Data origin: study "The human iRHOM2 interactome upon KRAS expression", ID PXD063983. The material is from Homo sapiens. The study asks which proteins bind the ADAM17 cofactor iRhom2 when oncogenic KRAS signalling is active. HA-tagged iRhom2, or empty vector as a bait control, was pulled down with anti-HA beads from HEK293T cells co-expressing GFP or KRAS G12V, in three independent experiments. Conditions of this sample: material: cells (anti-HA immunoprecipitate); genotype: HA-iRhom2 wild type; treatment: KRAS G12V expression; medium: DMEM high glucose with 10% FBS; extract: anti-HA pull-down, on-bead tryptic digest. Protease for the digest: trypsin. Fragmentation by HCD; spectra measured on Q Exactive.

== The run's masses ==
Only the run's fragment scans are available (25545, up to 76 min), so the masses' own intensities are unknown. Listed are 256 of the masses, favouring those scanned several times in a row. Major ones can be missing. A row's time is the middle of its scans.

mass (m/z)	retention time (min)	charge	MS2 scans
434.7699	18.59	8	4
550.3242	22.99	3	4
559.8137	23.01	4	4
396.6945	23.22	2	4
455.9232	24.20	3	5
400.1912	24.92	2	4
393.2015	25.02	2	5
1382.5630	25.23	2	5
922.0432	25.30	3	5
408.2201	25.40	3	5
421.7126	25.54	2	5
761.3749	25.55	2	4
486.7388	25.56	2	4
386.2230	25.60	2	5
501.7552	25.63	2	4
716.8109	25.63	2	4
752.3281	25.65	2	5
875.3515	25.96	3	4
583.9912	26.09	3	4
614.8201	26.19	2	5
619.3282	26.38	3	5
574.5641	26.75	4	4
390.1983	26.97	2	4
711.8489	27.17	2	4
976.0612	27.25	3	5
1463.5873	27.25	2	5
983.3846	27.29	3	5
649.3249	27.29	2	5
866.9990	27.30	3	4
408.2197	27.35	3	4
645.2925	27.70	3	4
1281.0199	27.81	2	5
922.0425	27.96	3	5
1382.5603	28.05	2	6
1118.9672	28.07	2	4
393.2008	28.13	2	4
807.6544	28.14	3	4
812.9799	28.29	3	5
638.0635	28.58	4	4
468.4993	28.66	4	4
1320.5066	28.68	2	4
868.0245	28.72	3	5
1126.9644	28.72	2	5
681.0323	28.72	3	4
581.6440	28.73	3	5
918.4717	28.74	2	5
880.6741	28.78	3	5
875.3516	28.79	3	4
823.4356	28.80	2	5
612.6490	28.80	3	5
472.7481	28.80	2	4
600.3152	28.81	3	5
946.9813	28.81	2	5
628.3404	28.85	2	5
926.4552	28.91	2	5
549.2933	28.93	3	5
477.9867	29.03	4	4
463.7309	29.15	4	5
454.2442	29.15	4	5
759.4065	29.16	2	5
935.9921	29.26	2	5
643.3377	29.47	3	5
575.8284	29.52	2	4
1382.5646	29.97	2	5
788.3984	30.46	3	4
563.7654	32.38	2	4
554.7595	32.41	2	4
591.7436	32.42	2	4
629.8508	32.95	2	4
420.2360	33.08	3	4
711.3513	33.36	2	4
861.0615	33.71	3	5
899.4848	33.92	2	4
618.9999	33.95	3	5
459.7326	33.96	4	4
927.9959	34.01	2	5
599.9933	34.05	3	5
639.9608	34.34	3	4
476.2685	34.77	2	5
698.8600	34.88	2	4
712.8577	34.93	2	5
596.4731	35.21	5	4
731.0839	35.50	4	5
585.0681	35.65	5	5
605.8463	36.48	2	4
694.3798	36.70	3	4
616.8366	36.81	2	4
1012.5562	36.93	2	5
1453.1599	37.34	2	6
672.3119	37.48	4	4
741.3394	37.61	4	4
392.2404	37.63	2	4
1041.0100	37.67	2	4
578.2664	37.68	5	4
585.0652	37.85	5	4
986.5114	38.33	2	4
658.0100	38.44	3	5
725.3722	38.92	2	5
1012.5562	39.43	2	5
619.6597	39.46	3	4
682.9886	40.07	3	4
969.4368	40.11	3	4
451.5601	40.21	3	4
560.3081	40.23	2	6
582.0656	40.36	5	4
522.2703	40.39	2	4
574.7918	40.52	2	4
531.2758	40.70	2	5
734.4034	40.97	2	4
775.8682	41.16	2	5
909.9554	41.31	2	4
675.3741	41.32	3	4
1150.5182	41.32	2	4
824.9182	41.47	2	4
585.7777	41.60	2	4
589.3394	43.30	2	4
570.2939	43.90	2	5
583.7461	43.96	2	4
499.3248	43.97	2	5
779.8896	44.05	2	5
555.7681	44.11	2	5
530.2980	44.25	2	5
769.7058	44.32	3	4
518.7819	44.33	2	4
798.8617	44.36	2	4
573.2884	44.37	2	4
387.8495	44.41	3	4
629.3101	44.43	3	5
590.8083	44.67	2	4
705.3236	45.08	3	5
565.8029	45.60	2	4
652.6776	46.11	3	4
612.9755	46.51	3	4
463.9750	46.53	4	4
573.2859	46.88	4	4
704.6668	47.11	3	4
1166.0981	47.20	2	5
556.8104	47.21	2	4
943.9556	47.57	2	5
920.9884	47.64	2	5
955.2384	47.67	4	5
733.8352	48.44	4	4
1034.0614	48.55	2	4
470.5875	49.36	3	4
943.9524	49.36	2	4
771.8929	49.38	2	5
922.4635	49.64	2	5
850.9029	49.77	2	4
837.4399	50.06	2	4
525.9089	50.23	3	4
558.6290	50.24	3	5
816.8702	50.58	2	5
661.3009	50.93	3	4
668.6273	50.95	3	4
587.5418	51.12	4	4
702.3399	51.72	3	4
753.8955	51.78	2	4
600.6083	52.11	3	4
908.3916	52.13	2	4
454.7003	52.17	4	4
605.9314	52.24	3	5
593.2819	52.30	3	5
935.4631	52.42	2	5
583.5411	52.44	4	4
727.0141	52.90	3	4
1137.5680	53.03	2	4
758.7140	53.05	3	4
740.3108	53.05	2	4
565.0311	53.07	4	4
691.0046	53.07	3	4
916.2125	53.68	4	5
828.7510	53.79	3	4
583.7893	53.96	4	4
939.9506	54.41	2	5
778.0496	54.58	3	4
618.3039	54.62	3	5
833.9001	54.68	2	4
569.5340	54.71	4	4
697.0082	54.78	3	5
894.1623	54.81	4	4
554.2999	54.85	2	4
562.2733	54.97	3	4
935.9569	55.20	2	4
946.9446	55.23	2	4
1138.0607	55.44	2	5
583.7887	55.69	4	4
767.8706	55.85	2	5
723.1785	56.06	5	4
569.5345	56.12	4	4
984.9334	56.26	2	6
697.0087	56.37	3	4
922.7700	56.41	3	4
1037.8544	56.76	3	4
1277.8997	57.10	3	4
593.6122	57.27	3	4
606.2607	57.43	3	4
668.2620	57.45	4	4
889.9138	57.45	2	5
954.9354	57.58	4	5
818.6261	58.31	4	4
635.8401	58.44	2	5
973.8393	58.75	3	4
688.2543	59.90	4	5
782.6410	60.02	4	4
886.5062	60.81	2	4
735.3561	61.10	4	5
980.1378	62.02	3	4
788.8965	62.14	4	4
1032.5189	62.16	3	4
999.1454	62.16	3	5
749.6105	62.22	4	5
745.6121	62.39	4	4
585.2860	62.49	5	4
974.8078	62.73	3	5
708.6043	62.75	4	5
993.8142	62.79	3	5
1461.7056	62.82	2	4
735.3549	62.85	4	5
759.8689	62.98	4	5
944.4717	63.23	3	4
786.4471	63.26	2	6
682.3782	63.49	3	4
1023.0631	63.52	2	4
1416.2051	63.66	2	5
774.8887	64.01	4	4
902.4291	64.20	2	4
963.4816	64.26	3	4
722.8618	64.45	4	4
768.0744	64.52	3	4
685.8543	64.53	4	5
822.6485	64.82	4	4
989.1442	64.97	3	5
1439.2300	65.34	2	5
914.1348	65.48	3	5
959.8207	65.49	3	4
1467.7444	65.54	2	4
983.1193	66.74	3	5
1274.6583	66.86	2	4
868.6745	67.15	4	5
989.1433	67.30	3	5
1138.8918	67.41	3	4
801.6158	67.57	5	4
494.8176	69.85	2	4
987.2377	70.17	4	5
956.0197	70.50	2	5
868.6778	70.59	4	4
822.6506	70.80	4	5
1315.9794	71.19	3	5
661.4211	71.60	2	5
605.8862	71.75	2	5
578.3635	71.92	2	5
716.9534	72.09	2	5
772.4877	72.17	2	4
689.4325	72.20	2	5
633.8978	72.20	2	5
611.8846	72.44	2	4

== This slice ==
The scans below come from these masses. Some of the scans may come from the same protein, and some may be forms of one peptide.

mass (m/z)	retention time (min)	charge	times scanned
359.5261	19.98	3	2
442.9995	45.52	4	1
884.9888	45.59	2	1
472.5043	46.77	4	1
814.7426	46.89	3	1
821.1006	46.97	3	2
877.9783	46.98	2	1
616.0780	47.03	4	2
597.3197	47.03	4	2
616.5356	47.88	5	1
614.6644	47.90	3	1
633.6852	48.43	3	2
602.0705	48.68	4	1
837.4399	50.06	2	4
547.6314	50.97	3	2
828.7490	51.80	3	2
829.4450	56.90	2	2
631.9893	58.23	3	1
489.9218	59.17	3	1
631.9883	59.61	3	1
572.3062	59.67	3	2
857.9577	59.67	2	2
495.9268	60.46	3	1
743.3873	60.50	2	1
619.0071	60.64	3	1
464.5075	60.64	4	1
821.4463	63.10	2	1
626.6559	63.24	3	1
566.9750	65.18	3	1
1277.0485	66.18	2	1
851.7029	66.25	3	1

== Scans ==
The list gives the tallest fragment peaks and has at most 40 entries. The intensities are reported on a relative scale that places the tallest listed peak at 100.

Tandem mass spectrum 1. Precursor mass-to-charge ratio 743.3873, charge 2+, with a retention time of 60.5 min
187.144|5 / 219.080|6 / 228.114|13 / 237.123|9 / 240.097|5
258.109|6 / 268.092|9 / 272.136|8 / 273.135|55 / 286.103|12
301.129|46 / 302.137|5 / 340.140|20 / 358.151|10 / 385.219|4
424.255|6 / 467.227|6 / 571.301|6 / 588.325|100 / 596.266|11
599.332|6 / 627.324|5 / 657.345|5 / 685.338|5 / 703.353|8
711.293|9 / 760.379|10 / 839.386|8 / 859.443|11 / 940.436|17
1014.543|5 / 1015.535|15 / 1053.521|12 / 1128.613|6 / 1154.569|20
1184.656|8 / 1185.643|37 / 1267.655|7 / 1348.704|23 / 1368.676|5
What each peak is: {"588.33": "y4", "703.35": "y5 +N[+0.9840]", "760.38": "y6 +G", "859.44": "y7 +V", "1015.54": "y9 +GV", "1128.61": "y10 +L", "1185.64": "y11 +G", "1348.70": "y12 +Y", "301.13": "b2 +HY", "358.15": "b3 +G", "627.32": "b6 +LGV", "272.14": "y2-NH3", "385.22": "y3-NH3", "571.30": "y4-NH3", "340.14": "b3-H2O", "273.14": "a2", "599.33": "a6"}
Peptide matches:
1. HYGLGVVGN[+0.9840]WLNR - 0.99

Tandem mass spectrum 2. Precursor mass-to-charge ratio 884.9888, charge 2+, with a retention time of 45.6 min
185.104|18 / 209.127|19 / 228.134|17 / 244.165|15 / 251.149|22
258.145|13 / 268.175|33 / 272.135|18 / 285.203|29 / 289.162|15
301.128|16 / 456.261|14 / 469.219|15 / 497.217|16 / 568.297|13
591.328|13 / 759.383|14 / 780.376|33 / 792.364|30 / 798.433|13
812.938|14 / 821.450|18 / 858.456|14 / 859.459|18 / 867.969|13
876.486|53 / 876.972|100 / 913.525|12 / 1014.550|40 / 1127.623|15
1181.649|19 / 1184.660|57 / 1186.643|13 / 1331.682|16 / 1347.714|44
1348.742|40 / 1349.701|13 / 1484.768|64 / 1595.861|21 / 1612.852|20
What each peak is: {"289.16": "y2 +NR", "759.38": "y6", "858.46": "y7 +V", "1014.55": "y9 +GV", "1127.62": "y10 +L", "1184.66": "y11 +G", "1347.71": "y12 +Y", "1484.77": "y13 +H", "285.20": "b2 +KR", "456.26": "b8(2+)", "1181.65": "b11 +VGN", "591.33": "b11(2+)", "272.14": "y2-NH3", "268.18": "b2-NH3", "568.30": "b4-NH3", "1349.70": "b12-H2O", "876.49": "prec-NH3(2+)", "228.13": "internal LN", "301.13": "internal HY"}
Peptide matches:
1. KRHYGLGVVGNWLNR - 0.99

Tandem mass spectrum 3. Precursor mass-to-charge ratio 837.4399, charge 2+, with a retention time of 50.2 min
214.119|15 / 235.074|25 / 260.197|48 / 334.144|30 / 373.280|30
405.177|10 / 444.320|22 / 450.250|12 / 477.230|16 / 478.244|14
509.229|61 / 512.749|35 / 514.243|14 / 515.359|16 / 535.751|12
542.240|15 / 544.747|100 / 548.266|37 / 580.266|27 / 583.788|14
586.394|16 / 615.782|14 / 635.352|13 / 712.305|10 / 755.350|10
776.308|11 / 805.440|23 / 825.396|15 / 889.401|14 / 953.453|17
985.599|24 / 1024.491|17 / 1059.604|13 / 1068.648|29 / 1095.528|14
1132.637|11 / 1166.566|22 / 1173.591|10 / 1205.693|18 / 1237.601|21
What each peak is: {"260.20": "y2 +LK", "373.28": "y3 +L", "444.32": "y4 +A", "515.36": "y5 +A", "586.39": "y6 +A", "985.60": "y10", "1132.64": "y11 +M[+15.9949]", "635.35": "y12(2+) +H", "235.07": "b2 +M[+15.9949]S", "334.14": "b3 +V", "405.18": "b4 +A", "542.24": "b5 +H", "776.31": "b7 +M[+15.9949]S", "889.40": "b8 +L", "509.23": "b9(2+) +Q", "544.75": "b10(2+) +A", "580.27": "b11(2+) +A", "615.78": "b12(2+) +A", "1068.65": "y11-CH4SO", "1205.69": "y12-CH4SO", "478.24": "b5-CH4SO", "712.31": "b7-CH4SO", "825.40": "b8-CH4SO", "953.45": "b9-CH4SO", "1024.49": "b10-CH4SO", "535.75": "b10-H2O(2+)", "1095.53": "b11-CH4SO", "1166.57": "b12-CH4SO", "1237.60": "b13-CH4SO", "514.24": "a5", "805.44": "prec-CH4SO(2+)", "214.12": "internal AAA"}
Peptide matches:
1. M[+15.9949]SVAHM[+15.9949]SLQAAAALLK - 0.99

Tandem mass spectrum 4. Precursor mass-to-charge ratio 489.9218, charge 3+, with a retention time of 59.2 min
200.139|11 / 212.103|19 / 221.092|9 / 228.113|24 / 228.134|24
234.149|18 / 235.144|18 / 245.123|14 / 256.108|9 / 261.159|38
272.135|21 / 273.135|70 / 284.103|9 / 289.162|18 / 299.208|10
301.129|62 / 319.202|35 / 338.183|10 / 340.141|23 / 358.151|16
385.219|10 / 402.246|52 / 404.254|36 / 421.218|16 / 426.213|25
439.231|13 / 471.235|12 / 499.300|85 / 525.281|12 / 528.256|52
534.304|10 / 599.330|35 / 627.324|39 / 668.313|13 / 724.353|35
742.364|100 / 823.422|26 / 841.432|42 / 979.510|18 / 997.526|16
What each peak is: no assignments
Peptide matches: no confident match

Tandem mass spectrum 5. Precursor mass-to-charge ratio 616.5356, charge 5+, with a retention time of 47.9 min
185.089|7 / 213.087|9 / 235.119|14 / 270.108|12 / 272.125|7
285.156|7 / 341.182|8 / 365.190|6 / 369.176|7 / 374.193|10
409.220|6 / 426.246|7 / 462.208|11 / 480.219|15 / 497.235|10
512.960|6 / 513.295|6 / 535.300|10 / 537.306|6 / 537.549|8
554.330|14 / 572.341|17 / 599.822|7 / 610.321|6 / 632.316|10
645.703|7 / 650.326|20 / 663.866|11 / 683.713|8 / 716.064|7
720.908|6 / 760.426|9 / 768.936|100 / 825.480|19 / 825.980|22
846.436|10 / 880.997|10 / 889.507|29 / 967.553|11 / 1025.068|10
What each peak is: {"426.25": "y4", "535.30": "y10(2+)", "599.82": "y11(2+) +E", "663.87": "y12(2+) +K", "768.94": "y14(2+) +PL", "512.96": "y14(3+)", "825.48": "y15(2+) +I", "889.51": "y16(2+) +Q", "967.55": "y18(2+) +GV", "1025.07": "y19(2+) +D", "683.71": "y19(3+)", "716.06": "y20(3+) +P", "650.33": "b7", "374.19": "b8(2+) +P", "409.22": "y4-NH3", "760.43": "y14-NH3(2+)", "881.00": "y16-NH3(2+)", "632.32": "b7-H2O", "365.19": "b8-H2O(2+)", "213.09": "internal PD", "235.12": "internal PH", "270.11": "internal PDG", "272.13": "internal DGV", "285.16": "internal GVQ", "369.18": "internal PDGV", "480.22": "internal PHSAS", "497.24": "internal PDGVQ", "610.32": "internal PDGVQI", "513.30": "y14(3+)+i", "825.98": "y15(2+)+i"}
Peptide matches:
1. GIPHSASPVSPDGVQIPLKEYGRAPVPGPR - 0.90

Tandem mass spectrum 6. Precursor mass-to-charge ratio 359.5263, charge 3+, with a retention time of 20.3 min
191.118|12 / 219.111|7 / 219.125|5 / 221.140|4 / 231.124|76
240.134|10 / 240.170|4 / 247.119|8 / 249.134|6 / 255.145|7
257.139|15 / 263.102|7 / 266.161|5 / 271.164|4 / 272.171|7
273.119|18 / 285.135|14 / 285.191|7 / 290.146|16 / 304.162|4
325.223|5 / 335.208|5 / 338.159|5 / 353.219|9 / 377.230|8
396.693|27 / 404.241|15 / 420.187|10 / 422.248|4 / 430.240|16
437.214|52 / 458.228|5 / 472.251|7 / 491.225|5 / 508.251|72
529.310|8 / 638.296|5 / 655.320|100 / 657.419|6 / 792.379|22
What each peak is: {"290.15": "y2 +DR", "437.21": "y3 +F", "219.11": "y3(2+)", "508.25": "y4 +A", "655.32": "y5 +F", "792.38": "y6 +H", "396.69": "y6(2+)", "285.19": "b2 +[+57.0215]-VK", "422.25": "b3 +H", "273.12": "y2-NH3", "420.19": "y3-NH3", "491.23": "y4-NH3", "638.30": "y5-NH3", "404.24": "b3-H2O", "257.14": "internal HF-CO", "263.10": "internal FD", "266.16": "internal KH", "285.14": "internal HF"}
Peptide matches:
1. [+57.0215]-VKHFAFDR - 0.40
2. VK[+57.0215]HFAFDR - 0.30
Same sequence; the site is what is uncertain.

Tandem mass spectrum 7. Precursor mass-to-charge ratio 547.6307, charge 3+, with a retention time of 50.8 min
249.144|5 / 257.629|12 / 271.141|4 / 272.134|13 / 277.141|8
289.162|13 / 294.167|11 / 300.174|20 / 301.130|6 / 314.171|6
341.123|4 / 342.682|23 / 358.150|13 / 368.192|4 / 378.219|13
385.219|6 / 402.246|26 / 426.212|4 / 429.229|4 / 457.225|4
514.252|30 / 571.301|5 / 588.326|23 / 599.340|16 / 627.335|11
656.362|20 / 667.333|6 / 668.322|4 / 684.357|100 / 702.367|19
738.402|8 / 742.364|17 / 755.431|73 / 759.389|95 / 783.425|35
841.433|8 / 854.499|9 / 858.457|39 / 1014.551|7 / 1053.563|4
Relative to scan 2, this peptide measures about 128.09 Da lighter. The peaks in common include that scan's y2, y6, y7 and y9. Shifted by that mass: that scan's b11 to 1053.56 (b10 here).
What each peak is: {"289.16": "y2 +NR", "402.25": "y3 +L", "588.33": "y4 +W", "702.37": "y5 +N", "759.39": "y6 +G", "858.46": "y7 +V", "1014.55": "y9 +GV", "294.17": "b2 +RH", "514.25": "b4 +YG", "257.63": "b4(2+)", "627.34": "b5 +L", "314.17": "b5(2+)", "684.36": "b6 +G", "342.68": "b6(2+)", "783.43": "b7 +V", "1053.56": "b10 +VGN", "272.13": "y2-NH3", "385.22": "y3-NH3", "571.30": "y4-NH3", "742.36": "y6-NH3", "841.43": "y7-NH3", "277.14": "b2-NH3", "667.33": "b6-NH3", "599.34": "a5", "656.36": "a6", "755.43": "a7", "271.14": "internal VGN", "301.13": "internal HY", "358.15": "internal HYG"}
Peptide matches:
1. RHYGLGVVGNWLNR - 0.99

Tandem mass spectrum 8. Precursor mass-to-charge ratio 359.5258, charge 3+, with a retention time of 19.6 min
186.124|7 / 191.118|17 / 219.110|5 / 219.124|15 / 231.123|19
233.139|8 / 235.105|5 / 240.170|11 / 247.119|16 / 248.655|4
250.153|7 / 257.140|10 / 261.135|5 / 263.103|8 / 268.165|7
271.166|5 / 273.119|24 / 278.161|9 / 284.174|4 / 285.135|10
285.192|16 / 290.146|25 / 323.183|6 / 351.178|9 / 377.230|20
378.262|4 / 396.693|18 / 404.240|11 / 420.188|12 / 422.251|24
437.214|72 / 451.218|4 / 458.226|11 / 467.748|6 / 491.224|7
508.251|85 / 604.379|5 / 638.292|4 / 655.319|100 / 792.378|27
What each peak is: {"290.15": "y2 +DR", "437.21": "y3 +F", "219.11": "y3(2+)", "508.25": "y4 +A", "655.32": "y5 +F", "792.38": "y6 +H", "396.69": "y6(2+)", "285.19": "b2 +[+57.0215]-VK", "422.25": "b3 +H", "273.12": "y2-NH3", "420.19": "y3-NH3", "491.22": "y4-NH3", "638.29": "y5-NH3", "268.17": "b2-NH3", "404.24": "b3-H2O", "235.11": "internal FD-CO", "257.14": "internal HF-CO", "263.10": "internal FD", "285.14": "internal HF"}
Peptide matches:
1. [+57.0215]-VKHFAFDR - 0.65
2. VK[+57.0215]HFAFDR - 0.10
Same sequence; the site is what is uncertain.

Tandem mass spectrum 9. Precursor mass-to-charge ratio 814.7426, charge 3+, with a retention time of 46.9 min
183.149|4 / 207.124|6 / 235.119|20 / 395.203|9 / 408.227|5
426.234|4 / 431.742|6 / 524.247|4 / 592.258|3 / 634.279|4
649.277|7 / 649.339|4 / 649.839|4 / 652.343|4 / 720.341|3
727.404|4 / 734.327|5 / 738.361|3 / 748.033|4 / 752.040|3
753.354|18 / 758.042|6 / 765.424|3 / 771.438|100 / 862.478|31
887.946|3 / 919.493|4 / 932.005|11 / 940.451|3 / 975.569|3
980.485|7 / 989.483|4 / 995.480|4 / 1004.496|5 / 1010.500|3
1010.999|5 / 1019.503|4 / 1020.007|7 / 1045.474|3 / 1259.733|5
What each peak is: {"395.20": "y3 +YGR", "524.25": "y4 +E", "652.34": "y5 +K", "765.42": "y6 +L", "862.48": "y7 +P", "431.74": "y7(2+)", "975.57": "y8 +I", "940.45": "y17(2+)", "1019.50": "y19(2+) +SA", "758.04": "y21(3+) +PH", "592.26": "b12(2+)", "734.33": "b15(2+) +GVQ", "887.95": "y16-H2O(2+)", "1010.50": "y19-H2O(2+)", "1011.00": "y19-NH3(2+)", "1020.01": "y19(2+)+i"}
Peptide matches:
1. GIPHSASPVSPDGVQIPLKEYGR plus a calcium ion in place of two protons (+37.947 Da), site not determined - 0.40

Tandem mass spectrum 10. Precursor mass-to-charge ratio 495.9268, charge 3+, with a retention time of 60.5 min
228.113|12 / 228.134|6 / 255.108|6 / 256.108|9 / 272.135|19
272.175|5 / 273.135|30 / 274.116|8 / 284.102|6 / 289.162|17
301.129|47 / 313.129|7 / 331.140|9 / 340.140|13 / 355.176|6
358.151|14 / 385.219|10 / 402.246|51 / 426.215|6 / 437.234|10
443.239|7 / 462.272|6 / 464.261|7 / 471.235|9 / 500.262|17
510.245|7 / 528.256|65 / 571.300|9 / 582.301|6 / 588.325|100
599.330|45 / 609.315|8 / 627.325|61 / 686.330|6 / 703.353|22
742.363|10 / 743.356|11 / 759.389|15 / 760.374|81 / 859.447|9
The same neutral mass as scan 1, at another charge and at about the same time. The peaks in common include that scan's b2, b3, b6, y4, y5, y6 and y7.
What each peak is: {"289.16": "y2 +NR", "402.25": "y3 +L", "588.33": "y4 +W", "703.35": "y5 +N[+0.9840]", "760.37": "y6 +G", "859.45": "y7 +V", "301.13": "b2 +HY", "358.15": "b3 +G", "471.24": "b4 +L", "528.26": "b5 +G", "627.33": "b6 +V", "272.14": "y2-NH3", "385.22": "y3-NH3", "571.30": "y4-NH3", "686.33": "y5-NH3", "340.14": "b3-H2O", "510.25": "b5-H2O", "609.32": "b6-H2O", "273.14": "a2", "443.24": "a4", "500.26": "a5", "599.33": "a6", "228.13": "internal LN"}
Peptide matches:
1. HYGLGVVGN[+0.9840]WLNR - 0.99

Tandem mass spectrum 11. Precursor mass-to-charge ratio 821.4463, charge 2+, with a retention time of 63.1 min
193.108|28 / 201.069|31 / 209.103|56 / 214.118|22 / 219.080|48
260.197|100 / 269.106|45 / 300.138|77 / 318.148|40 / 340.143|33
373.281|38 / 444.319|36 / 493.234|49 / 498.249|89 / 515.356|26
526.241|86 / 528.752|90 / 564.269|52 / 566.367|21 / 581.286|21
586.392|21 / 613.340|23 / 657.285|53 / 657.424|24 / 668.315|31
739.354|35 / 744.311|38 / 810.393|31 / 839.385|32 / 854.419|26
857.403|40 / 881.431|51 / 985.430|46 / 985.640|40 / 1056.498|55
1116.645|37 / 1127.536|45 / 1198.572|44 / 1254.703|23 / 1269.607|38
Compared with scan 3, this peptide measures about 31.99 Da lighter. Recurring here: scan 3's y2, y3, y4, y5 and y6. Shifted by that mass, divided by the ion's charge: that scan's b7 to 744.31, b8 to 857.40, b9(2+) to 493.23, b10(2+) to 528.75, b11(2+) to 564.27.
What each peak is: {"260.20": "y2 +LK", "373.28": "y3 +L", "444.32": "y4 +A", "515.36": "y5 +A", "586.39": "y6 +A", "657.42": "y7 +A", "1116.65": "y11", "219.08": "b2 +MS", "318.15": "b3 +V", "526.24": "b5 +AH", "657.29": "b6 +M", "744.31": "b7 +S", "857.40": "b8 +L", "493.23": "b9(2+) +Q", "1056.50": "b10 +A", "528.75": "b10(2+)", "1127.54": "b11 +A", "564.27": "b11(2+)", "1198.57": "b12 +A", "1269.61": "b13 +A", "201.07": "b2-H2O", "300.14": "b3-H2O", "839.39": "b8-H2O", "498.25": "a5", "209.10": "internal AH", "214.12": "internal AAA", "269.11": "internal HM", "340.14": "internal AHM"}
Peptide matches:
1. MSVAHMSLQAAAALLK - 0.99

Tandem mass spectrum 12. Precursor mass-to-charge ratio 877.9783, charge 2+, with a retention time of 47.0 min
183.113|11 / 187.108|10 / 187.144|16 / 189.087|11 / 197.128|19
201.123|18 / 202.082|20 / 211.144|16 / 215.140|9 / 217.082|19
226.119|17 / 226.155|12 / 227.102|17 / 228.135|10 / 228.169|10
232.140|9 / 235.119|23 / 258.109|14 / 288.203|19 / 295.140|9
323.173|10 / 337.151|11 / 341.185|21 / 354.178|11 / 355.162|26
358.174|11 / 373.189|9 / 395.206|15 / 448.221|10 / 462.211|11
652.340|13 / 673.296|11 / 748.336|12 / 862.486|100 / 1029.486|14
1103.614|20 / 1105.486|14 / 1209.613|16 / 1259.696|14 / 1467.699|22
What each peak is: {"232.14": "y2 +GR", "395.21": "y3 +Y", "862.49": "y7", "1259.70": "y11", "197.13": "b2 +PV", "652.34": "b7", "1103.61": "b11"}
Peptide matches:
1. PVSPDGVQIPLKEYGR - 0.90

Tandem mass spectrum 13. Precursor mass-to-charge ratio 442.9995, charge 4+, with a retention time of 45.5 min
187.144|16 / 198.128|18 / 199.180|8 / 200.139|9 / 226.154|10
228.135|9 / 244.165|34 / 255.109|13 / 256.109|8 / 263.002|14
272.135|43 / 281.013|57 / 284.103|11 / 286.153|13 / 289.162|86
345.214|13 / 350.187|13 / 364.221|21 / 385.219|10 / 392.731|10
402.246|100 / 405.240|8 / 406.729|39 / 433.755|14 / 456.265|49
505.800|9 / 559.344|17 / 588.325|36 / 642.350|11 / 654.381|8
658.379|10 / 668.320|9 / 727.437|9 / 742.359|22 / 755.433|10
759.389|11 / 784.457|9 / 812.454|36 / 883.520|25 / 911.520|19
The same neutral mass as scan 2, at another charge and at about the same time. Shared peaks include that scan's b8(2+), y2 and y6.
What each peak is: {"289.16": "y2 +NR", "402.25": "y3 +L", "588.33": "y4 +W", "759.39": "y6 +GN", "642.35": "b5", "755.43": "b6 +L", "812.45": "b7 +G", "406.73": "b7(2+)", "911.52": "b8 +V", "456.27": "b8(2+)", "505.80": "b9(2+) +V", "272.14": "y2-NH3", "385.22": "y3-NH3", "286.15": "y4-NH3(2+)", "742.36": "y6-NH3", "405.24": "b3-NH3", "727.44": "a6", "784.46": "a7", "883.52": "a8", "200.14": "internal LN-CO", "228.14": "internal LN"}
Peptide matches:
1. KRHYGLGVVGNWLNR - 0.99

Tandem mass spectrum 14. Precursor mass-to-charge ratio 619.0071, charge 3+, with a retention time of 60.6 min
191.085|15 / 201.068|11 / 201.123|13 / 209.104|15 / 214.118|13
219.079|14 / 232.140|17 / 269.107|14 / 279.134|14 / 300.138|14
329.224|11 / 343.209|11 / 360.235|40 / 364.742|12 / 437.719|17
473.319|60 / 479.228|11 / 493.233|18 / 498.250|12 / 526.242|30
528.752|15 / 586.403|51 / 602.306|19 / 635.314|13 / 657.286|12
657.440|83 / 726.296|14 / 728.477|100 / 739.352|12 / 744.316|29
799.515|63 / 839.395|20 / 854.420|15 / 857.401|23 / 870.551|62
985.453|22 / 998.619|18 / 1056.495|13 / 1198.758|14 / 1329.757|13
Against scan 11, the neutral mass is about 213.12 Da heavier. Shared peaks include that scan's b2, b5, b6, b7, b8, b9(2+), b10 and b10(2+). Moved by the same mass: scan 11's y2 to 473.32 (y4 here), y3 to 586.40 (y5 here), y4 to 657.44 (y6 here), y5 to 728.48 (y7 here), y6 to 799.52 (y8 here).
What each peak is: {"232.14": "y2 +GR", "360.24": "y3 +K", "473.32": "y4 +L", "586.40": "y5 +L", "657.44": "y6 +A", "329.22": "y6(2+)", "728.48": "y7 +A", "364.74": "y7(2+)", "799.52": "y8 +A", "870.55": "y9 +A", "998.62": "y10 +Q", "1329.76": "y13 +MSL", "219.08": "b2 +MS", "526.24": "b5 +VAH", "657.29": "b6 +M", "744.32": "b7 +S", "857.40": "b8 +L", "985.45": "b9 +Q", "493.23": "b9(2+)", "1056.50": "b10 +A", "528.75": "b10(2+)", "343.21": "y3-NH3", "201.07": "b2-H2O", "300.14": "b3-H2O", "839.40": "b8-H2O", "191.09": "a2", "498.25": "a5", "201.12": "internal SL", "209.10": "internal AH", "214.12": "internal AAA", "269.11": "internal HM"}
Peptide matches:
1. MSVAHMSLQAAAALLKGR - 0.99

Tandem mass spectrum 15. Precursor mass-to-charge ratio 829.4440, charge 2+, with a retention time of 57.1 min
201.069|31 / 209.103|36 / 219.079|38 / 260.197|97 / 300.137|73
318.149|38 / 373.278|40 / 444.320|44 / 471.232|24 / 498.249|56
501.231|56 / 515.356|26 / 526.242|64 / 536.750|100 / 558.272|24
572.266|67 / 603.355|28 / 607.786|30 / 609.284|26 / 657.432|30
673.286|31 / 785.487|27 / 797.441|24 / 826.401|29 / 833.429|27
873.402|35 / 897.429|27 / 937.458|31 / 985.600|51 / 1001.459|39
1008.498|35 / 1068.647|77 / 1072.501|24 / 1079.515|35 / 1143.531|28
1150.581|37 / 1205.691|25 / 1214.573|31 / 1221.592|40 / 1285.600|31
Compared with scan 3, the neutral mass is about 15.99 Da lighter. The peaks in common include that scan's y2, y3, y4, y5 and y10. Shifted by that mass, divided by the ion's charge: scan 3's b2 to 219.08, b3 to 318.15, b5 to 526.24, b8 to 873.40, b9(2+) to 501.23.
What each peak is: {"260.20": "y2 +LK", "373.28": "y3 +L", "444.32": "y4 +A", "515.36": "y5 +A", "657.43": "y7 +AA", "785.49": "y8 +Q", "985.60": "y10 +SL", "219.08": "b2 +MS", "318.15": "b3 +V", "526.24": "b5 +AH", "673.29": "b6 +M[+15.9949]", "873.40": "b8 +SL", "1001.46": "b9 +Q", "501.23": "b9(2+)", "1072.50": "b10 +A", "536.75": "b10(2+)", "1143.53": "b11 +A", "572.27": "b11(2+)", "1214.57": "b12 +A", "607.79": "b12(2+)", "1285.60": "b13 +A", "1068.65": "y11-CH4SO", "201.07": "b2-H2O", "300.14": "b3-H2O", "609.28": "b6-CH4SO", "937.46": "b9-CH4SO", "1008.50": "b10-CH4SO", "498.25": "a5", "797.44": "prec-CH4SO(2+)", "209.10": "internal AH"}
Peptide matches:
1. MSVAHM[+15.9949]SLQAAAALLK - 0.99

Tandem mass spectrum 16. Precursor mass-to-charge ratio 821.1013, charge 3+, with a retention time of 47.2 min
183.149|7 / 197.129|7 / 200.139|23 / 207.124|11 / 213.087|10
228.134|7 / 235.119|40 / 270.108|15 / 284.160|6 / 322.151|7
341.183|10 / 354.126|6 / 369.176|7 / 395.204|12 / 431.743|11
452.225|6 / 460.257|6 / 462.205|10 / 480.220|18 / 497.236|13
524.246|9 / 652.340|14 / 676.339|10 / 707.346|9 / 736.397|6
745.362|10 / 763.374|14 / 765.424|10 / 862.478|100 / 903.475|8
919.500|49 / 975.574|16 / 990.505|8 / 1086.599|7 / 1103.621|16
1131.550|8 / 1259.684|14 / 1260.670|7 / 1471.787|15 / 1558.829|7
Against scan 12, this peptide measures about 706.34 Da heavier. The peaks in common include scan 12's y3 and y7. Moved by the same mass: that scan's b2 to 903.48 (b9 here).
What each peak is: {"395.20": "y3 +YGR", "524.25": "y4 +E", "652.34": "y5 +K", "765.42": "y6 +L", "862.48": "y7 +P", "431.74": "y7(2+)", "1103.62": "y9 +QI", "1471.79": "y13", "736.40": "y13(2+)", "1558.83": "y14 +S", "228.13": "b2 +[+57.0215]-GI", "707.35": "b7", "903.48": "b9 +PV", "990.51": "b10 +S", "1086.60": "y9-NH3", "200.14": "a2", "197.13": "internal PV", "207.12": "internal PH-CO", "213.09": "internal PD", "235.12": "internal PH", "270.11": "internal PDG", "284.16": "internal SPV", "322.15": "internal PHS", "369.18": "internal PDGV", "480.22": "internal PHSAS", "497.24": "internal PDGVQ"}
Peptide matches:
1. [+57.0215]-GIPHSASPVSPDGVQIPLKEYGR - 0.60
2. GIPH[+57.0215]SASPVSPDGVQIPLKEYGR - 0.05
Same sequence; the site is what is uncertain.

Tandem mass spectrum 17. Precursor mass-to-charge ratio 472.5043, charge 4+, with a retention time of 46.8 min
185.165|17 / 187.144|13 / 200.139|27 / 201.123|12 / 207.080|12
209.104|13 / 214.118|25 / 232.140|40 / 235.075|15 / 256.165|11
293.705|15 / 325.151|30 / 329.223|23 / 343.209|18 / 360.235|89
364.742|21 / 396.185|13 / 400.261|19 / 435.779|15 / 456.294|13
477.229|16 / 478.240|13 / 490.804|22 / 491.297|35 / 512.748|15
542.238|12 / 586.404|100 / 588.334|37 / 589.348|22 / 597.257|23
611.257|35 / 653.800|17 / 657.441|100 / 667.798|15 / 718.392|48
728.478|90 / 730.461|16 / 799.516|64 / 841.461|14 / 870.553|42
Relative to scan 14, the neutral mass is about 31.99 Da heavier. The peaks in common include scan 14's y3, y5, y6, y6(2+), y7, y7(2+), y8 and y9.
What each peak is: {"232.14": "y2 +GR", "360.24": "y3 +K", "586.40": "y5 +LL", "293.71": "y5(2+)", "657.44": "y6 +A", "329.22": "y6(2+)", "728.48": "y7 +A", "364.74": "y7(2+)", "799.52": "y8 +A", "400.26": "y8(2+)", "870.55": "y9 +A", "435.78": "y9(2+)", "235.08": "b2 +M[+15.9949]S", "542.24": "b5 +VAH", "343.21": "y3-NH3", "456.29": "y4-NH3", "491.30": "y10-NH3(2+)", "478.24": "b5-CH4SO", "207.08": "a2", "201.12": "internal SL", "209.10": "internal AH", "214.12": "internal AAA", "256.17": "internal AAL"}
Peptide matches:
1. M[+15.9949]SVAHM[+15.9949]SLQAAAALLKGR - 0.99

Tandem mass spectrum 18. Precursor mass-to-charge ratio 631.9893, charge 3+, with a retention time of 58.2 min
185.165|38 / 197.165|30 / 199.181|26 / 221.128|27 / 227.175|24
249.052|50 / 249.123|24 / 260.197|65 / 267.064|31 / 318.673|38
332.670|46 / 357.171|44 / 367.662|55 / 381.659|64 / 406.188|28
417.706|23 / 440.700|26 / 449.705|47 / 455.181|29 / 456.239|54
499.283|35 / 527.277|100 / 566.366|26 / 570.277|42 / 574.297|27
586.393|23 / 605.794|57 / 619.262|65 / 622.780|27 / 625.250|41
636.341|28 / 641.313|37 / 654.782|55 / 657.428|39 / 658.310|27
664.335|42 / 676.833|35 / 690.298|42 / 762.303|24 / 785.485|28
Relative to scan 3, the neutral mass is about 220.08 Da heavier. The peaks in common include scan 3's y2 and y6. Shifted by that mass, divided by the ion's charge: scan 3's b4 to 625.25 (b5 here), b5 to 762.30 (b6 here), b9(2+) to 619.26 (b10(2+) here), b10(2+) to 654.78 (b11(2+) here), b11(2+) to 690.30 (b12(2+) here).
What each peak is: {"260.20": "y2 +LK", "586.39": "y6", "657.43": "y7 +A", "785.49": "y8 +Q", "625.25": "b5", "762.30": "b6 +H", "381.66": "b6(2+)", "455.18": "b7(2+) +M[+15.9949]", "619.26": "b10(2+) +SLQ", "654.78": "b11(2+) +A", "690.30": "b12(2+) +A", "357.17": "b3-H3PO4", "456.24": "b4-H3PO4", "527.28": "b5-H3PO4", "664.34": "b6-H3PO4", "332.67": "b6-H3PO4(2+)", "406.19": "b7-H3PO4(2+)", "449.71": "b8-H3PO4(2+)", "570.28": "b10-H3PO4(2+)", "605.79": "b11-H3PO4(2+)", "641.31": "b12-H3PO4(2+)", "676.83": "b13-H3PO4(2+)", "199.18": "internal LL-CO", "227.18": "internal LL"}
Peptide matches:
1. RMS[+79.9663]VAHM[+15.9949]SLQAAAALLK - 0.98

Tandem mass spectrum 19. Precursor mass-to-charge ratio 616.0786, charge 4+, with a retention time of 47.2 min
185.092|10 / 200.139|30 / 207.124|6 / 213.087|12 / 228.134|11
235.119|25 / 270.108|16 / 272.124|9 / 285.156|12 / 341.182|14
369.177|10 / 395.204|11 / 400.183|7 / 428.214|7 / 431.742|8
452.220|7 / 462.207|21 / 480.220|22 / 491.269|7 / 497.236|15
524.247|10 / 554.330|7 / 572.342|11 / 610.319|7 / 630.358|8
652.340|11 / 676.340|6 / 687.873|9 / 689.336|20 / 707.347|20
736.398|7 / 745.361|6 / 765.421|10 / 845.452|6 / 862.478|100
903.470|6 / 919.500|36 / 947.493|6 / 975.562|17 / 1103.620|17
Against scan 12, this peptide measures about 706.34 Da heavier. The peaks in common include scan 12's y3 and y7. Shifted by that mass: that scan's b2 to 903.47 (b9 here).
What each peak is: {"395.20": "y3 +YGR", "524.25": "y4 +E", "652.34": "y5 +K", "765.42": "y6 +L", "862.48": "y7 +P", "431.74": "y7(2+)", "975.56": "y8 +I", "1103.62": "y9 +Q", "630.36": "y11(2+) +GV", "687.87": "y12(2+) +D", "736.40": "y13(2+) +P", "491.27": "y13(3+)", "228.13": "b2 +[+57.0215]-GI", "707.35": "b7", "903.47": "b9 +PV", "845.45": "y7-NH3", "689.34": "b7-H2O", "200.14": "a2", "185.09": "internal SP", "207.12": "internal PH-CO", "213.09": "internal PD", "235.12": "internal PH", "270.11": "internal PDG", "272.12": "internal DGV", "285.16": "internal GVQ", "369.18": "internal PDGV", "400.18": "internal DGVQ", "480.22": "internal PHSAS", "497.24": "internal PDGVQ", "610.32": "internal PDGVQI"}
Peptide matches:
1. [+57.0215]-GIPHSASPVSPDGVQIPLKEYGR - 0.60
2. GIPH[+57.0215]SASPVSPDGVQIPLKEYGR - 0.05
Same sequence; the site is what is uncertain.

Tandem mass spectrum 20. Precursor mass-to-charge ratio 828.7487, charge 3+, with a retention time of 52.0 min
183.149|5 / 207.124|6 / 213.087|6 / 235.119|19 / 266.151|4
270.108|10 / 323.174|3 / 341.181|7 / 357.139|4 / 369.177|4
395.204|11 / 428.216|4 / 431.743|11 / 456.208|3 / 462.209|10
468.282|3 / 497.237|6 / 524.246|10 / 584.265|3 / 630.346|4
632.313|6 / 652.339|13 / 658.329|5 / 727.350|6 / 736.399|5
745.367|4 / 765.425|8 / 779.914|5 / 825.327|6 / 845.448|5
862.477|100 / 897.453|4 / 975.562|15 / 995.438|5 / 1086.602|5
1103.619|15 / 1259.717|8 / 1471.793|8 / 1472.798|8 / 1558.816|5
Relative to scan 12, this peptide measures about 729.28 Da heavier. Shared peaks include that scan's y3, y7 and y11.
What each peak is: {"395.20": "y3 +YGR", "524.25": "y4 +E", "652.34": "y5 +K", "765.43": "y6 +L", "862.48": "y7 +P", "431.74": "y7(2+)", "975.56": "y8 +I", "1103.62": "y9 +Q", "1259.72": "y11 +GV", "1471.79": "y13 +PD", "736.40": "y13(2+)", "1558.82": "y14 +S", "779.91": "y14(2+)", "845.45": "y7-NH3", "1086.60": "y9-NH3", "632.31": "b7-H3PO4", "995.44": "b10-H2O", "207.12": "internal PH-CO", "213.09": "internal PD", "235.12": "internal PH", "270.11": "internal PDG", "357.14": "internal SPDG", "369.18": "internal PDGV", "468.28": "internal PLKE", "497.24": "internal PDGVQ", "1472.80": "y13+i"}
Peptide matches:
1. GIPHSAS[+79.9663]PVSPDGVQIPLKEYGR - 0.70
2. GIPHS[+79.9663]ASPVSPDGVQIPLKEYGR - 0.15
Same sequence; the site is what is uncertain.

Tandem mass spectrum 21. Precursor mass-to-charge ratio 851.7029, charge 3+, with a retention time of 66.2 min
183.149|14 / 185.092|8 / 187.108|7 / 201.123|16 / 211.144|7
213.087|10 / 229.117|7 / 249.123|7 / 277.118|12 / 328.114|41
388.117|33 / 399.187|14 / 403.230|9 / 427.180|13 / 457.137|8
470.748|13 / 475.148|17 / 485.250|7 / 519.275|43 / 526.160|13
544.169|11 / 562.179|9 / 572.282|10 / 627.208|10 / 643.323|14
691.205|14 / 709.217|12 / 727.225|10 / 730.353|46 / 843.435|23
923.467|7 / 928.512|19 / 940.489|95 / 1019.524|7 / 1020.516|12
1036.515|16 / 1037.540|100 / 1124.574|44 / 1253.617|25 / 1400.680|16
What each peak is: {"485.25": "y3 +YFR", "572.28": "y4 +S", "643.32": "y5 +A", "730.35": "y6 +S", "843.44": "y7 +L", "940.49": "y8 +P", "470.75": "y8(2+)", "1037.54": "y9 +P", "519.28": "y9(2+)", "1124.57": "y10 +S", "1253.62": "y11 +E", "1400.68": "y12 +F", "727.23": "b6", "923.47": "y8-NH3", "1019.52": "y9-H2O", "1020.52": "y9-NH3", "388.12": "b3-H2O", "475.15": "b4-H2O", "562.18": "b5-H2O", "709.22": "b6-H2O", "183.15": "internal PL-CO", "185.09": "internal SP", "201.12": "internal LS", "211.14": "internal PL", "213.09": "internal PD", "249.12": "internal FE-CO", "277.12": "internal FE", "328.11": "internal PDD", "427.18": "internal PDDV"}
Peptide matches:
1. EEM[+15.9949]SSM[+15.9949]PDDVFESPPLSASYFR - 0.99

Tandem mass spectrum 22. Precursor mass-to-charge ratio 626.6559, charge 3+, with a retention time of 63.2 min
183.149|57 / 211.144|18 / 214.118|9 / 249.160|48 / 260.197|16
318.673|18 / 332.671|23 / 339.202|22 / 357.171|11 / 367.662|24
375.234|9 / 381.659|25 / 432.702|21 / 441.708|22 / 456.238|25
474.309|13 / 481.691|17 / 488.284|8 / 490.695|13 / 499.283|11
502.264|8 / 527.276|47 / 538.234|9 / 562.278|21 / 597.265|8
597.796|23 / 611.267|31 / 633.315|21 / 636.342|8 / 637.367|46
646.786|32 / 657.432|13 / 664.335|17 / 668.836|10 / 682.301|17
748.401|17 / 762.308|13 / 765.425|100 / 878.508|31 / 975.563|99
Compared with scan 18, the neutral mass is about 16.00 Da lighter. The peaks in common include that scan's b6, b6(2+), y2 and y7. Moved by the same mass, divided by the ion's charge: that scan's b10(2+) to 611.27, b11(2+) to 646.79, b12(2+) to 682.30.
What each peak is: {"260.20": "y2 +LK", "657.43": "y7", "762.31": "b6", "381.66": "b6(2+)", "490.70": "b8(2+) +MS", "611.27": "b10(2+) +LQ", "646.79": "b11(2+) +A", "682.30": "b12(2+) +A", "357.17": "b3-H3PO4", "456.24": "b4-H3PO4", "527.28": "b5-H3PO4", "664.34": "b6-H3PO4", "332.67": "b6-H3PO4(2+)", "441.71": "b8-H3PO4(2+)", "481.69": "b8-H2O(2+)", "538.23": "b9-H2O(2+)", "562.28": "b10-H3PO4(2+)", "597.80": "b11-H3PO4(2+)", "633.32": "b12-H3PO4(2+)", "668.84": "b13-H3PO4(2+)", "214.12": "internal AAA"}
Peptide matches:
1. RMS[+79.9663]VAHMSLQAAAALLK - 0.95

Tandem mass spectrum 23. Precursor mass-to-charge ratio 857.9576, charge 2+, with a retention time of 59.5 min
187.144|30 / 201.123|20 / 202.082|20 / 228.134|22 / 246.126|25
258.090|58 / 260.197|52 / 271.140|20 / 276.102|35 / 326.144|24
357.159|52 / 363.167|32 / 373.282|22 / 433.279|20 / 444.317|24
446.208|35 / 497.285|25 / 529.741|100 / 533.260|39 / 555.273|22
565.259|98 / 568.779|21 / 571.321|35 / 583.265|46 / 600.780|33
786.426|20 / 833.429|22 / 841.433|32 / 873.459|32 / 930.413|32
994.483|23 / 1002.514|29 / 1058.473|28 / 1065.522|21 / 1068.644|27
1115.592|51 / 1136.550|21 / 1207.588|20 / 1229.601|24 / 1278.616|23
What each peak is: {"260.20": "y2 +LK", "373.28": "y3 +L", "444.32": "y4 +A", "276.10": "b2 +[+57.0215]-MS", "446.21": "b4 +VA", "583.27": "b5 +H", "930.41": "b8 +M[+15.9949]SL", "1058.47": "b9 +Q", "529.74": "b9(2+)", "565.26": "b10(2+) +A", "600.78": "b11(2+) +A", "1068.64": "y11-CH4SO", "258.09": "b2-H2O", "357.16": "b3-H2O", "994.48": "b9-CH4SO", "1136.55": "b11-CH4SO", "1207.59": "b12-CH4SO", "555.27": "a5", "201.12": "internal SL", "271.14": "internal QAA"}
Peptide matches:
1. [+57.0215]-MSVAHM[+15.9949]SLQAAAALLK - 0.40
2. M[+57.0215]SVAHM[+15.9949]SLQAAAALLK - 0.35
Same sequence; the site is what is uncertain.

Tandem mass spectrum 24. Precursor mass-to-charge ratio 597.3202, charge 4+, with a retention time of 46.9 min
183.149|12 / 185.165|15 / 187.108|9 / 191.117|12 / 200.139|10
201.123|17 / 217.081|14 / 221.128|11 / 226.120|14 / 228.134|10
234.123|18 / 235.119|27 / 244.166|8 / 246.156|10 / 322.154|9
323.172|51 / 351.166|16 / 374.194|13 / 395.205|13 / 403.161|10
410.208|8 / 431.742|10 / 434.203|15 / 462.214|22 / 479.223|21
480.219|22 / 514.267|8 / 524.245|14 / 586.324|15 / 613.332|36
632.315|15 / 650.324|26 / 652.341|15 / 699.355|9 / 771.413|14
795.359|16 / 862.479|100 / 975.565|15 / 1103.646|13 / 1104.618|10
What each peak is: {"395.21": "y3 +YGR", "524.25": "y4 +E", "652.34": "y5 +K", "862.48": "y7 +PL", "431.74": "y7(2+)", "975.57": "y8 +I", "650.32": "b7", "374.19": "b8(2+) +P", "632.32": "b7-H2O", "351.17": "internal PD[-18.0106]GV", "479.22": "internal PD[-18.0106]GVQ", "480.22": "internal PHSAS"}
Peptide matches:
1. GIPHSASPVSPD[-18.0106]GVQIPLKEYGR - 0.30
2. GIPHSASPVS[-18.0106]PDGVQIPLKEYGR - 0.05
Same sequence; the site is what is uncertain.

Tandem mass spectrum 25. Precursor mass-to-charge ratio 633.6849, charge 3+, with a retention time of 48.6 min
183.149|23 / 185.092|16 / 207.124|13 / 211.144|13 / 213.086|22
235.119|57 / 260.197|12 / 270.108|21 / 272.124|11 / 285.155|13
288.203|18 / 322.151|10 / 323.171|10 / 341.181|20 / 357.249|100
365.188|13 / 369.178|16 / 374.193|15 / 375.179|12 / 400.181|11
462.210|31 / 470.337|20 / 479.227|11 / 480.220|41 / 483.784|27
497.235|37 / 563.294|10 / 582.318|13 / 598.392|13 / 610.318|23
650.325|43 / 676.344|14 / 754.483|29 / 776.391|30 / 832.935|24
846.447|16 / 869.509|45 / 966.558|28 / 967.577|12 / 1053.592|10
What each peak is: {"260.20": "y2 +LK", "357.25": "y3 +P", "470.34": "y4 +I", "598.39": "y5 +Q", "754.48": "y7 +GV", "869.51": "y8 +D", "966.56": "y9 +P", "483.78": "y9(2+)", "1053.59": "y10 +S", "563.29": "b6", "650.33": "b7 +S", "374.19": "b8(2+) +P", "846.45": "b9 +V", "365.19": "b8-H2O(2+)", "183.15": "internal IP-CO", "185.09": "internal SP", "207.12": "internal PH-CO", "211.14": "internal IP", "213.09": "internal PD", "235.12": "internal PH", "270.11": "internal PDG", "272.12": "internal DGV", "285.16": "internal GVQ", "322.15": "internal PHS", "369.18": "internal PDGV", "400.18": "internal DGVQ", "480.22": "internal PHSAS", "497.24": "internal PDGVQ", "610.32": "internal PDGVQI"}
Peptide matches:
1. GIPHSASPVSPDGVQIPLK - 0.99

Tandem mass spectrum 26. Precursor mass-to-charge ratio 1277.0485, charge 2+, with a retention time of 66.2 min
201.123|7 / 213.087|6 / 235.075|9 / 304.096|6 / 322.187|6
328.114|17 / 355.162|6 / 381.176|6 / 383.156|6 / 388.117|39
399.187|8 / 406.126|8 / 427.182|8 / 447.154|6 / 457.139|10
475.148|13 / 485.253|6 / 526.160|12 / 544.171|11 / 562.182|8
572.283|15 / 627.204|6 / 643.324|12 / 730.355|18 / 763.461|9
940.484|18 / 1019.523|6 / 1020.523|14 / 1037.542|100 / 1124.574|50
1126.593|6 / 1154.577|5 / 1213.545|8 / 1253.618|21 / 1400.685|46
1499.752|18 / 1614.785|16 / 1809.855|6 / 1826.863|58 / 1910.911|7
The same neutral mass as scan 21, in a different charge state and at about the same time. The peaks in common include scan 21's y4, y5, y6, y8, y9, y10, y11 and y12.
What each peak is: {"322.19": "y2 +FR", "485.25": "y3 +Y", "572.28": "y4 +S", "643.32": "y5 +A", "730.36": "y6 +S", "940.48": "y8 +PL", "1037.54": "y9 +P", "1124.57": "y10 +S", "1253.62": "y11 +E", "1400.69": "y12 +F", "1499.75": "y13 +V", "1614.79": "y14 +D", "1826.86": "y16 +PD", "406.13": "b3 +EEM[+15.9949]", "1019.52": "y9-H2O", "1020.52": "y9-NH3", "388.12": "b3-H2O", "475.15": "b4-H2O", "562.18": "b5-H2O", "201.12": "internal LS", "213.09": "internal PD", "235.08": "internal M[+15.9949]S", "328.11": "internal PDD", "427.18": "internal PDDV", "447.15": "internal SM[+15.9949]PD"}
Peptide matches:
1. EEM[+15.9949]SSM[+15.9949]PDDVFESPPLSASYFR - 0.99

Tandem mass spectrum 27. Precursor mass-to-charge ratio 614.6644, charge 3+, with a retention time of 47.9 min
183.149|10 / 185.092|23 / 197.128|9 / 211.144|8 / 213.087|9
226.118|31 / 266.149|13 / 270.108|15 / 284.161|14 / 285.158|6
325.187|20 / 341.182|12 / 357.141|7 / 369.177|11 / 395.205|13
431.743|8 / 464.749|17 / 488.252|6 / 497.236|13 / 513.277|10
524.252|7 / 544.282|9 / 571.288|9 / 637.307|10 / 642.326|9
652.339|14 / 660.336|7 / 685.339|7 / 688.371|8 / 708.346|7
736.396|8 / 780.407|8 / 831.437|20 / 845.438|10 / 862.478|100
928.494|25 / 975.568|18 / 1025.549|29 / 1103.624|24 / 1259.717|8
Compared with scan 12, the neutral mass is about 87.03 Da heavier. Shared peaks include scan 12's y3, y7 and y11. Moved by the same mass: scan 12's b2 to 284.16 (b3 here).
What each peak is: {"395.21": "y3 +YGR", "524.25": "y4 +E", "652.34": "y5 +K", "862.48": "y7 +PL", "431.74": "y7(2+)", "975.57": "y8 +I", "1103.62": "y9 +Q", "1259.72": "y11 +GV", "736.40": "y13(2+) +PD", "185.09": "b2 +SP", "284.16": "b3 +V", "266.15": "b3-H2O", "183.15": "internal IP-CO", "197.13": "internal PV", "211.14": "internal IP", "213.09": "internal PD", "270.11": "internal PDG", "285.16": "internal GVQ", "357.14": "internal SPDG", "369.18": "internal PDGV", "497.24": "internal PDGVQ", "688.37": "internal PLKEYG"}
Peptide matches:
1. SPVSPDGVQIPLKEYGR - 0.99

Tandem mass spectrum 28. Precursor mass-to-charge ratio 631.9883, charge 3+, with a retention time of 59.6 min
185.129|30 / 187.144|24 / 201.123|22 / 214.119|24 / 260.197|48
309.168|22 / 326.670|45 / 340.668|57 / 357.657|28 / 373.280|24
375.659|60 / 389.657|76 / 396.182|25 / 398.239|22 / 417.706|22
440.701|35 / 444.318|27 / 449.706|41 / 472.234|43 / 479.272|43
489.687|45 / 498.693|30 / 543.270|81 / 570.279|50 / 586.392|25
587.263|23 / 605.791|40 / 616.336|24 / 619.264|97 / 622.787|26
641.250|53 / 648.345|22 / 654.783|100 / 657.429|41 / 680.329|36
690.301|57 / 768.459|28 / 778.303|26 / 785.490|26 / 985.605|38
The same precursor as scan 18. A modification may sit on another residue here, which would move the fragments between the two sites. Shared peaks include scan 18's b10(2+), b11(2+), b12(2+), y2, y6, y7 and y8.
What each peak is: {"260.20": "y2 +LK", "373.28": "y3 +L", "187.14": "y3(2+)", "444.32": "y4 +A", "586.39": "y6 +AA", "657.43": "y7 +A", "785.49": "y8 +Q", "985.61": "y10 +SL", "641.25": "b5", "778.30": "b6 +H", "389.66": "b6(2+)", "498.69": "b8(2+) +MS", "619.26": "b10(2+) +LQ", "654.78": "b11(2+) +A", "690.30": "b12(2+) +A", "768.46": "y8-NH3", "472.23": "b4-H3PO4", "543.27": "b5-H3PO4", "680.33": "b6-H3PO4", "340.67": "b6-H3PO4(2+)", "449.71": "b8-H3PO4(2+)", "489.69": "b8-H2O(2+)", "570.28": "b10-H3PO4(2+)", "605.79": "b11-H3PO4(2+)", "185.13": "internal AL", "201.12": "internal SL", "214.12": "internal AAA"}
Peptide matches:
1. RM[+15.9949]S[+79.9663]VAHMSLQAAAALLK - 0.99

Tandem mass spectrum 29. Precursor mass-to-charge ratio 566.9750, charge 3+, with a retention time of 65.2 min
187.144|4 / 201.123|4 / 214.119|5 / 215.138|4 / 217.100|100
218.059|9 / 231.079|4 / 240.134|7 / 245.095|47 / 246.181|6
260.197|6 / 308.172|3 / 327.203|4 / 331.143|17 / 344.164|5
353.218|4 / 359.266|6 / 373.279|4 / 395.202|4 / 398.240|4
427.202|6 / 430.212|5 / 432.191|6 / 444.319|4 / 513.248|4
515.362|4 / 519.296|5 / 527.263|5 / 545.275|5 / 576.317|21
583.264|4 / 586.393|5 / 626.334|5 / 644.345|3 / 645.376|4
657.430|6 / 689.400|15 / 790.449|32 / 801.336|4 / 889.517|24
What each peak is: {"260.20": "y2 +LK", "373.28": "y3 +L", "187.14": "y3(2+)", "444.32": "y4 +A", "515.36": "y5 +A", "586.39": "y6 +A", "657.43": "y7 +A", "583.26": "b5", "801.34": "b7 +MS"}
Peptide matches:
1. [+57.0215]-MSVAHMSLQAAAALLK - 0.35

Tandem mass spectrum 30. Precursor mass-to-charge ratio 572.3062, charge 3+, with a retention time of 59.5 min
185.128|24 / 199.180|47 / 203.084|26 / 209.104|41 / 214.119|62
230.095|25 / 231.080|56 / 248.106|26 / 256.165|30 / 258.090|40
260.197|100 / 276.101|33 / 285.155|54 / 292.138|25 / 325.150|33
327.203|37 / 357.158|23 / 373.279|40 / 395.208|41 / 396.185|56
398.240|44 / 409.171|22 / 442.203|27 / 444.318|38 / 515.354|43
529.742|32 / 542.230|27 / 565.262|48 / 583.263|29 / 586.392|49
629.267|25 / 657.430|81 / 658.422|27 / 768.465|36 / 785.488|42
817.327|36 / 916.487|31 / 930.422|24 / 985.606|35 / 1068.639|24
Relative to scan 3, the neutral mass is about 41.03 Da heavier. Shared peaks include that scan's y2, y3, y4, y5, y6 and y10. Moved by the same mass, divided by the ion's charge: scan 3's b2 to 276.10, b5 to 583.26, b7 to 817.33, b8 to 930.42, b9(2+) to 529.74.
What each peak is: {"260.20": "y2 +LK", "373.28": "y3 +L", "444.32": "y4 +A", "515.35": "y5 +A", "586.39": "y6 +A", "657.43": "y7 +A", "785.49": "y8 +Q", "985.61": "y10 +SL", "276.10": "b2 +M[+57.0215]S", "583.26": "b5 +VAH", "292.14": "b5(2+)", "817.33": "b7 +M[+15.9949]S", "409.17": "b7(2+)", "930.42": "b8 +L", "529.74": "b9(2+) +Q", "565.26": "b10(2+) +A", "768.47": "y8-NH3", "1068.64": "y11-CH4SO", "258.09": "b2-H2O", "357.16": "b3-H2O", "248.11": "a2", "185.13": "internal AL", "209.10": "internal AH", "214.12": "internal AAA", "256.17": "internal AAL", "285.16": "internal AAAA", "327.20": "internal AAAL"}
Peptide matches:
1. M[+57.0215]SVAHM[+15.9949]SLQAAAALLK - 0.55
2. [+57.0215]-MSVAHM[+15.9949]SLQAAAALLK - 0.20
Same sequence; the site is what is uncertain.

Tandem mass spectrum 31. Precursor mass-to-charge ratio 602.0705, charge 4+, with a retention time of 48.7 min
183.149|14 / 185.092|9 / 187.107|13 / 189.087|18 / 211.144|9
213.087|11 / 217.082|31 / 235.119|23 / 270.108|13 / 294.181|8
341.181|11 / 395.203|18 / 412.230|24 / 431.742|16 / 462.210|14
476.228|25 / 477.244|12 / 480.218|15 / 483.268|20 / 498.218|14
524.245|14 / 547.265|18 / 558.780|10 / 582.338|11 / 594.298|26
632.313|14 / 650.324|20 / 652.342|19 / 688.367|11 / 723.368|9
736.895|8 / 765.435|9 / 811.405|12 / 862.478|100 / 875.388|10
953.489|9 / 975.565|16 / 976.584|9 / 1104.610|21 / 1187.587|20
Relative to scan 25, the neutral mass is about 506.22 Da heavier. Recurring here: that scan's b7. Moved by the same mass, divided by the ion's charge: that scan's y5 to 1104.61 (y9 here), y9(2+) to 736.90 (y13(2+) here).
What each peak is: {"395.20": "y3 +YGR", "524.25": "y4 +E", "652.34": "y5 +K", "765.44": "y6 +L", "862.48": "y7 +P", "431.74": "y7(2+)", "975.57": "y8 +I", "1104.61": "y9 +Q[+0.9840]", "688.37": "y12(2+) +DGV", "736.90": "y13(2+) +P", "650.32": "b7", "632.31": "b7-H2O", "270.11": "internal PDG", "480.22": "internal PHSAS", "498.22": "internal PDGVQ[+0.9840]"}
Peptide matches:
1. GIPHSASPVSPDGVQ[+0.9840]IPLKEYGR - 0.90

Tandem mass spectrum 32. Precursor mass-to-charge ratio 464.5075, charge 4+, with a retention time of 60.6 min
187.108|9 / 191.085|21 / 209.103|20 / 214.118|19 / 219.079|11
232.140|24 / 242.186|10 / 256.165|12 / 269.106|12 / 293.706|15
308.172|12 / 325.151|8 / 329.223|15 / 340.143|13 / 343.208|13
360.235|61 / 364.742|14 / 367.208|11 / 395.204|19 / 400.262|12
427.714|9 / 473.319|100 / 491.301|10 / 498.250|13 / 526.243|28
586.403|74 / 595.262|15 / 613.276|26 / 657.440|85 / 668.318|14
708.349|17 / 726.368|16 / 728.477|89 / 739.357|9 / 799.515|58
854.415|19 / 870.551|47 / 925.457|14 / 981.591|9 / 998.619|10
The same neutral mass as scan 14, in a different charge state and at about the same time. Shared peaks include scan 14's y5, y6, y6(2+), y7, y7(2+), y8, y9 and y10.
What each peak is: {"232.14": "y2 +GR", "360.24": "y3 +K", "473.32": "y4 +L", "586.40": "y5 +L", "293.71": "y5(2+)", "657.44": "y6 +A", "329.22": "y6(2+)", "728.48": "y7 +A", "364.74": "y7(2+)", "799.52": "y8 +A", "400.26": "y8(2+)", "870.55": "y9 +A", "998.62": "y10 +Q", "219.08": "b2 +MS", "526.24": "b5 +VAH", "343.21": "y3-NH3", "981.59": "y10-NH3", "191.09": "a2", "498.25": "a5", "187.11": "internal SV", "209.10": "internal AH", "214.12": "internal AAA", "242.19": "internal LK", "256.17": "internal AAL", "269.11": "internal HM", "308.17": "internal VAH", "340.14": "internal AHM", "395.20": "internal SVAH"}
Peptide matches:
1. MSVAHMSLQAAAALLKGR - 0.99

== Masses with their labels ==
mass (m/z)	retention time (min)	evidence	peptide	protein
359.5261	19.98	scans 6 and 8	[+57.0215]-VKHFAFDR (uncertain)	RHBDF2, if the peptide is right
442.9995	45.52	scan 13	KRHYGLGVVGNWLNR	RHBDF2
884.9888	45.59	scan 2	KRHYGLGVVGNWLNR	RHBDF2
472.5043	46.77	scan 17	M[+15.9949]SVAHM[+15.9949]SLQAAAALLKGR	RHBDF2
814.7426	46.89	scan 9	GIPHSASPVSPDGVQIPLKEYGR + a calcium ion in place of two protons (+37.947 Da) (site open) (only a guess)	RHBDF2, if the peptide is right
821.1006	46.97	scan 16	[+57.0215]-GIPHSASPVSPDGVQIPLKEYGR (uncertain)	RHBDF2, if the peptide is right
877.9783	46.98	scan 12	PVSPDGVQIPLKEYGR	RHBDF2
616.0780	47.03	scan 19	[+57.0215]-GIPHSASPVSPDGVQIPLKEYGR (uncertain)	RHBDF2, if the peptide is right
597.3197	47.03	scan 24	GIPHSASPVSPD[-18.0106]GVQIPLKEYGR (only a guess)	RHBDF2, if the peptide is right
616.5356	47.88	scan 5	GIPHSASPVSPDGVQIPLKEYGRAPVPGPR	RHBDF2
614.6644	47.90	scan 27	SPVSPDGVQIPLKEYGR	RHBDF2
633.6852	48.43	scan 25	GIPHSASPVSPDGVQIPLK	RHBDF2
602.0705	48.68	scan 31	GIPHSASPVSPDGVQ[+0.9840]IPLKEYGR	RHBDF2
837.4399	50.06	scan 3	M[+15.9949]SVAHM[+15.9949]SLQAAAALLK	RHBDF2
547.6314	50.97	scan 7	RHYGLGVVGNWLNR	RHBDF2
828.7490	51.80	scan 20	GIPHSAS[+79.9663]PVSPDGVQIPLKEYGR (site uncertain)	RHBDF2
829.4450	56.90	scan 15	MSVAHM[+15.9949]SLQAAAALLK	RHBDF2
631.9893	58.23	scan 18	RMS[+79.9663]VAHM[+15.9949]SLQAAAALLK	RHBDF2
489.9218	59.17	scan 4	unlabelled	-
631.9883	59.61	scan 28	RM[+15.9949]S[+79.9663]VAHMSLQAAAALLK	RHBDF2
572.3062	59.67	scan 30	M[+57.0215]SVAHM[+15.9949]SLQAAAALLK (uncertain)	RHBDF2, if the peptide is right
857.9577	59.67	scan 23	[+57.0215]-MSVAHM[+15.9949]SLQAAAALLK (only a guess)	RHBDF2, if the peptide is right
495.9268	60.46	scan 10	HYGLGVVGN[+0.9840]WLNR	RHBDF2
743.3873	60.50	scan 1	HYGLGVVGN[+0.9840]WLNR	RHBDF2
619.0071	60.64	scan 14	MSVAHMSLQAAAALLKGR	RHBDF2
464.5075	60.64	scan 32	MSVAHMSLQAAAALLKGR	RHBDF2
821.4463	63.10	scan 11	MSVAHMSLQAAAALLK	RHBDF2
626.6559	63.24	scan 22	RMS[+79.9663]VAHMSLQAAAALLK	RHBDF2
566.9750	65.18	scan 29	[+57.0215]-MSVAHMSLQAAAALLK (only a guess)	RHBDF2, if the peptide is right
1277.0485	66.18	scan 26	EEM[+15.9949]SSM[+15.9949]PDDVFESPPLSASYFR	RHBDF2
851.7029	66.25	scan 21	EEM[+15.9949]SSM[+15.9949]PDDVFESPPLSASYFR	RHBDF2

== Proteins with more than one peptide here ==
- Scans 1, 2, 3, 5, 7, 10, 11, 12, 13, 14, 15, 17, 18, 20, 21, 22, 25, 26, 27, 28, 31 and 32: 12 peptides of Inactive rhomboid protein 2 (RHBDF2, Q6PJF5). These scans cover residues 237-255, 297-348 and 366-380 of its 856 residues. Scans 6, 8, 9, 16, 19, 23, 24, 29 and 30 may belong here too.